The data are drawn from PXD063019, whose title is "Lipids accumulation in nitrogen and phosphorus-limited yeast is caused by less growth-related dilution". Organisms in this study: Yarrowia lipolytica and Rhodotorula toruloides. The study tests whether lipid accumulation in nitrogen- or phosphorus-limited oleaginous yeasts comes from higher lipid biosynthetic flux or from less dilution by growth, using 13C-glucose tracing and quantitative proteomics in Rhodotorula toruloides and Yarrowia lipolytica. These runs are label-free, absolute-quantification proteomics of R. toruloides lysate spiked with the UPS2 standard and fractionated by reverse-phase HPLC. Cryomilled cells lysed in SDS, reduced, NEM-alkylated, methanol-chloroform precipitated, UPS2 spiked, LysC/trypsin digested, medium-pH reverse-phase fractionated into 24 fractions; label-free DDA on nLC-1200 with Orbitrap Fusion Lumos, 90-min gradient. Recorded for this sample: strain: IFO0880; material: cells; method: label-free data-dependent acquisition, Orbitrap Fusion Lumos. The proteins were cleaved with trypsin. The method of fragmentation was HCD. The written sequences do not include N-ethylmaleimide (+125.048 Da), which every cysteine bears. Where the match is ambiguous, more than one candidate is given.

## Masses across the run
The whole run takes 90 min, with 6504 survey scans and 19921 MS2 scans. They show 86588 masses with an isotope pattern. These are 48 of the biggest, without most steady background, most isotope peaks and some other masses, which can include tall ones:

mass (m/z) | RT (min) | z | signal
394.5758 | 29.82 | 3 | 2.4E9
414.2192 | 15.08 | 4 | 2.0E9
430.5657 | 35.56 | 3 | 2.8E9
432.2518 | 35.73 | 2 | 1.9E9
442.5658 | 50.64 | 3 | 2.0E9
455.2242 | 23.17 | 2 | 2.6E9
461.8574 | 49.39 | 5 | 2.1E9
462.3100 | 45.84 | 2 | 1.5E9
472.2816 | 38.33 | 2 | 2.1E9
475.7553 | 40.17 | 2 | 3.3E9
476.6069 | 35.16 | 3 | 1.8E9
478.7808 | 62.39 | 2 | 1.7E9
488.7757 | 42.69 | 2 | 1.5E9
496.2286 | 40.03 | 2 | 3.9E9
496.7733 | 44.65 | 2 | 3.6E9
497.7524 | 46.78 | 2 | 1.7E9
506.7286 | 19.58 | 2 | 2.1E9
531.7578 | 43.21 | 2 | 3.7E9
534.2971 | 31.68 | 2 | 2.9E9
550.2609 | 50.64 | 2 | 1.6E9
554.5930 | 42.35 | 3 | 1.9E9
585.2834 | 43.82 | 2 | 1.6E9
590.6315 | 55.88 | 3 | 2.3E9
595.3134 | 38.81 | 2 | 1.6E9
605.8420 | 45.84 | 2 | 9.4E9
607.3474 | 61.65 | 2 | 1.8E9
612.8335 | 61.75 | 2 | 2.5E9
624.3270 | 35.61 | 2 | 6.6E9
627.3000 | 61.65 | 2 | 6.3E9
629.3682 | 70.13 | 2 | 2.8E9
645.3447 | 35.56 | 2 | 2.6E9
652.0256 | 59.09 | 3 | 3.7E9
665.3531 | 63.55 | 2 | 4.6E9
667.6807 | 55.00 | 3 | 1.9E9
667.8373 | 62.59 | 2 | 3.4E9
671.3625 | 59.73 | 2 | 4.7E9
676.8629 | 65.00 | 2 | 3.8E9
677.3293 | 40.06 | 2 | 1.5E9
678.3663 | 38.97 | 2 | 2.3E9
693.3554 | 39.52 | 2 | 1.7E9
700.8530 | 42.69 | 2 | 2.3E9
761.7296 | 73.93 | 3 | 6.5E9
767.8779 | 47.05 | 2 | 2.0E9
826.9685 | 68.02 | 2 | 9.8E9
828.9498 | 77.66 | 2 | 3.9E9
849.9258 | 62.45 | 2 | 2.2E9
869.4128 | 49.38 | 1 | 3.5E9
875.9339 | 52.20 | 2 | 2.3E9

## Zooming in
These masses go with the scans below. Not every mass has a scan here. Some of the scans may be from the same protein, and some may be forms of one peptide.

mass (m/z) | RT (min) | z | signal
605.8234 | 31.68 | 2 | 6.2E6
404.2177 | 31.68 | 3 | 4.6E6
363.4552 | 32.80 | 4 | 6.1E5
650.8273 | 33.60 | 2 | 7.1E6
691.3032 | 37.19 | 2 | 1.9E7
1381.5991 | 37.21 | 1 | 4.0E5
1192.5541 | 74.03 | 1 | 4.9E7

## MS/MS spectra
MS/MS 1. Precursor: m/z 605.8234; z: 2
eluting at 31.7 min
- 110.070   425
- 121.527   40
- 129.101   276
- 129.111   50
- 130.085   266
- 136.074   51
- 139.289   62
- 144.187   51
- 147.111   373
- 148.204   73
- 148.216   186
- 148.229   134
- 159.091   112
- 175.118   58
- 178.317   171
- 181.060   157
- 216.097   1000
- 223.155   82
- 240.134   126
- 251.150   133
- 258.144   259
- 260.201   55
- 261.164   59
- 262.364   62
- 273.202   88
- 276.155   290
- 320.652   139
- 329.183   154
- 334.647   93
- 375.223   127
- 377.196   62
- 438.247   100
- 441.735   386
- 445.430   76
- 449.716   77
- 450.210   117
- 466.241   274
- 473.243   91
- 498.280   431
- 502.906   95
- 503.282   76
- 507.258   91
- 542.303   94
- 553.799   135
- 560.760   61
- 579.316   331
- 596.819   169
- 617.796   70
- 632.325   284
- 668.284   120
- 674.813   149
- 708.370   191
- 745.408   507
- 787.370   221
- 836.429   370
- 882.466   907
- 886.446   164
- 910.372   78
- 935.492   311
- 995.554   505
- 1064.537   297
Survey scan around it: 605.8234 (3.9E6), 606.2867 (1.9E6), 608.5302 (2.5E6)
Peak assignments:
147.111	y1+ +K
276.155	y2+ +E
375.223	y3+ +V
503.282	y4+ +Q
632.325	y5+ +E
745.408	y6+ +L
882.466	y7+ +H
441.735	y7++
995.554	y8+ +L
498.280	y8++
216.097	b2+ +SQ
329.183	b3+ +L
466.241	b4+ +H
579.316	b5+ +L
708.370	b6+ +E
836.429	b7+ +Q
935.492	b8+ +V
1064.537	b9+ +E
129.101	y1-H2O+
130.085	y1-NH3+
258.144	y2-H2O+
553.799	y9-NH3++
438.247	a4+
596.819	prec-H2O++
223.155	internal-LH-CO
251.150	internal-LH
110.070	imm H
Top candidate: SQLHLEQVEK
Confidence: 0.99
Protein: phosphoglucomutase (alpha-D-glucose-1,6-bisphosphate-dependent) (FGENESH: predicted gene_11.240, A0A0K3CLR6)

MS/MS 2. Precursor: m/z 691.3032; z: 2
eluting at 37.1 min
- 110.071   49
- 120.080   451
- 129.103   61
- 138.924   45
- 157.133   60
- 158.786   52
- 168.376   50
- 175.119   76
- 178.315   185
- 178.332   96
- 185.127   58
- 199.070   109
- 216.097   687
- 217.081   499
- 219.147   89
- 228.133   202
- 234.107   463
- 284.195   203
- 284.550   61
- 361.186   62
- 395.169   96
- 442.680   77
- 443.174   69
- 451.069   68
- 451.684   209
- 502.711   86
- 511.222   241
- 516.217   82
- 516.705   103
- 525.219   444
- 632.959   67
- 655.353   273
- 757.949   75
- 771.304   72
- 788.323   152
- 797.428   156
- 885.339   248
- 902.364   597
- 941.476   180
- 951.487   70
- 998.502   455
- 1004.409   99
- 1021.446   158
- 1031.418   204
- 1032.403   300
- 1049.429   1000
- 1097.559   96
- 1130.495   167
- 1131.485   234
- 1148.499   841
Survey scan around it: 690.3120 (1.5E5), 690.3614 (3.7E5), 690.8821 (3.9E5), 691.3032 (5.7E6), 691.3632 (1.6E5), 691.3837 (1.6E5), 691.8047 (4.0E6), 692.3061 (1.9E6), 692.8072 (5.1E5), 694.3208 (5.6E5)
Peak assignments:
234.107	y2+ +QS
395.169	b3+ +QEH
788.323	b6+ +YTE
902.364	b7+ +N
451.684	b7++
1049.429	b8+ +F
525.219	b8++
1148.499	b9+ +V
216.097	y2-H2O+
217.081	y2-NH3+
885.339	b7-NH3+
442.680	b7-H2O++
443.174	b7-NH3++
1031.418	b8-H2O+
1032.403	b8-NH3+
516.217	b8-H2O++
516.705	b8-NH3++
1130.495	b9-H2O+
1131.485	b9-NH3+
228.133	internal-VQ
361.186	internal-NFV
110.071	imm H
120.080	imm F
Top candidate: QEHYTENFVQS
Confidence: 0.99
Protein: phosphoglucomutase (alpha-D-glucose-1,6-bisphosphate-dependent) (FGENESH: predicted gene_11.240, A0A0K3CLR6)

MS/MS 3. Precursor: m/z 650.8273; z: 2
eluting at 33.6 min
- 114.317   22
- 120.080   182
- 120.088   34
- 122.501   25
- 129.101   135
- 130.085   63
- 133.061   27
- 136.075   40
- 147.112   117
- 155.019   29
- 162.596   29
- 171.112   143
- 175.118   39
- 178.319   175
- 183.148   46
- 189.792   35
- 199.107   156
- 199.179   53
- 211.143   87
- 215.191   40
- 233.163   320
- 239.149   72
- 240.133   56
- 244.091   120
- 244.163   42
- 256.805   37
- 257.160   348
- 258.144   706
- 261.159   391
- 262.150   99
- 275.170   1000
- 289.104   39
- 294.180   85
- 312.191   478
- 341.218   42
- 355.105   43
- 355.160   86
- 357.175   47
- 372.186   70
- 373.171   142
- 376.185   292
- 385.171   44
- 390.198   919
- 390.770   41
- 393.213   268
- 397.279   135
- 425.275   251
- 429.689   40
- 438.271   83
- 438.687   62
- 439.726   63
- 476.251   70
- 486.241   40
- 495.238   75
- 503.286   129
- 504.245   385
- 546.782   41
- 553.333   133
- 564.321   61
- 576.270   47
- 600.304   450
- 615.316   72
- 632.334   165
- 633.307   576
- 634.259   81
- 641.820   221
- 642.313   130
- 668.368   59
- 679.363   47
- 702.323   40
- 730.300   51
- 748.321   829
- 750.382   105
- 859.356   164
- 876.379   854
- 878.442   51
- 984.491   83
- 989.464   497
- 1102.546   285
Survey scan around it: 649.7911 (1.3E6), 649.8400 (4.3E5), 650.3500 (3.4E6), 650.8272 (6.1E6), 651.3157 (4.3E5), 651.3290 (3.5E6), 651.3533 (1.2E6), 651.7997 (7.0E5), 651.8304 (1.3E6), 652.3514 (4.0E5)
Peak assignments:
175.118	y1+ +R
262.150	y2+ +S
576.270	y5+ +GQE
748.321	y7+ +N[Deamidated]G
876.379	y8+ +Q
989.464	y9+ +L
495.238	y9++
1102.546	y10+ +L
600.304	y11++ +P
199.107	b2+ +TP
312.191	b3+ +L
425.275	b4+ +L
553.333	b5+ +Q
859.356	y8-NH3+
429.689	y8-H2O++
294.180	b3-H2O+
171.112	a2+
397.279	a4+
641.820	prec-H2O++
642.313	prec-NH3++
183.148	internal-PL-CO
211.143	internal-PL
244.091	internal-QN[Deamidated]
357.175	internal-LQN[Deamidated]
Top candidate: TPLLQN[Deamidated]GGQESR
Confidence: 0.98
Protein: FGENESH: predicted gene_3.546 protein (FGENESH: predicted gene_3.546, A0A0K3C905)

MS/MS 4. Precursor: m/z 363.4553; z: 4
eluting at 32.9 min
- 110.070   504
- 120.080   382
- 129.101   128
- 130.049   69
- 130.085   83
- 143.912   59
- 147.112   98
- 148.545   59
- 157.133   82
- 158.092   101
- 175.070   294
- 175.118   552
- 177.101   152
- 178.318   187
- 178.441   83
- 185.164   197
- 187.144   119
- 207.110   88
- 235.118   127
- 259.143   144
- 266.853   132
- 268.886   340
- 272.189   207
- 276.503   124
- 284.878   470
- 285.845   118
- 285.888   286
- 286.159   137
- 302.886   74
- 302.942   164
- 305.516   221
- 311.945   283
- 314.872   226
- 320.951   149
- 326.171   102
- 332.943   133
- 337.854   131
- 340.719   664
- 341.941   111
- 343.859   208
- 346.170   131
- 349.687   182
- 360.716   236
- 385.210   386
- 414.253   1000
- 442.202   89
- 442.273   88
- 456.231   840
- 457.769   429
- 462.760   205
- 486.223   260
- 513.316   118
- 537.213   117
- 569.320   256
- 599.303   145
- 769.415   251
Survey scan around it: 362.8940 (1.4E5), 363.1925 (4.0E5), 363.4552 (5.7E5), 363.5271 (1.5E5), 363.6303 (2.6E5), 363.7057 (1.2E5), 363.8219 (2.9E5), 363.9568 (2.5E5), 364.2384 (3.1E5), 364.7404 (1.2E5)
Peak assignments:
175.118	y1+ +R
456.231	y4+ +GSH
569.320	y5+ +I
486.223	b5+
599.303	b6+ +I
349.687	b7++ +V
769.415	b8+ +A
385.210	b8++
158.092	y1-NH3+
110.070	imm H
Top candidate: GGHPHIVALIGSHR
Confidence: 0.95
Protein: phosphoglucomutase (alpha-D-glucose-1,6-bisphosphate-dependent) (FGENESH: predicted gene_11.240, A0A0K3CLR6)

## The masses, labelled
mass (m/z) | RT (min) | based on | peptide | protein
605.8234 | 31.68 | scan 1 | SQLHLEQVEK | phosphoglucomutase (alpha-D-glucose-1,6-bisphosphate-dependent) (A0A0K3CLR6)
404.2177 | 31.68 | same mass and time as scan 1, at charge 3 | SQLHLEQVEK | phosphoglucomutase (alpha-D-glucose-1,6-bisphosphate-dependent) (A0A0K3CLR6)
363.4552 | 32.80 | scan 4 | GGHPHIVALIGSHR | phosphoglucomutase (alpha-D-glucose-1,6-bisphosphate-dependent) (A0A0K3CLR6)
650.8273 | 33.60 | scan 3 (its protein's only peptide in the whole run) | TPLLQN[Deamidated]GGQESR | FGENESH: predicted gene_3.546 protein (A0A0K3C905) (rests on one peptide)
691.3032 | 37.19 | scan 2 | QEHYTENFVQS | phosphoglucomutase (alpha-D-glucose-1,6-bisphosphate-dependent) (A0A0K3CLR6)
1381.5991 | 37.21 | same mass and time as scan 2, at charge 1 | QEHYTENFVQS | phosphoglucomutase (alpha-D-glucose-1,6-bisphosphate-dependent) (A0A0K3CLR6)
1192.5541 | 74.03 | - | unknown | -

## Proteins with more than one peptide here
- Scans 1, 2 and 4: 3 peptides of phosphoglucomutase (alpha-D-glucose-1,6-bisphosphate-dependent) (FGENESH: predicted gene_11.240, A0A0K3CLR6). These scans cover residues 596-609, 1253-1263 and 1946-1955 of its 2206 residues.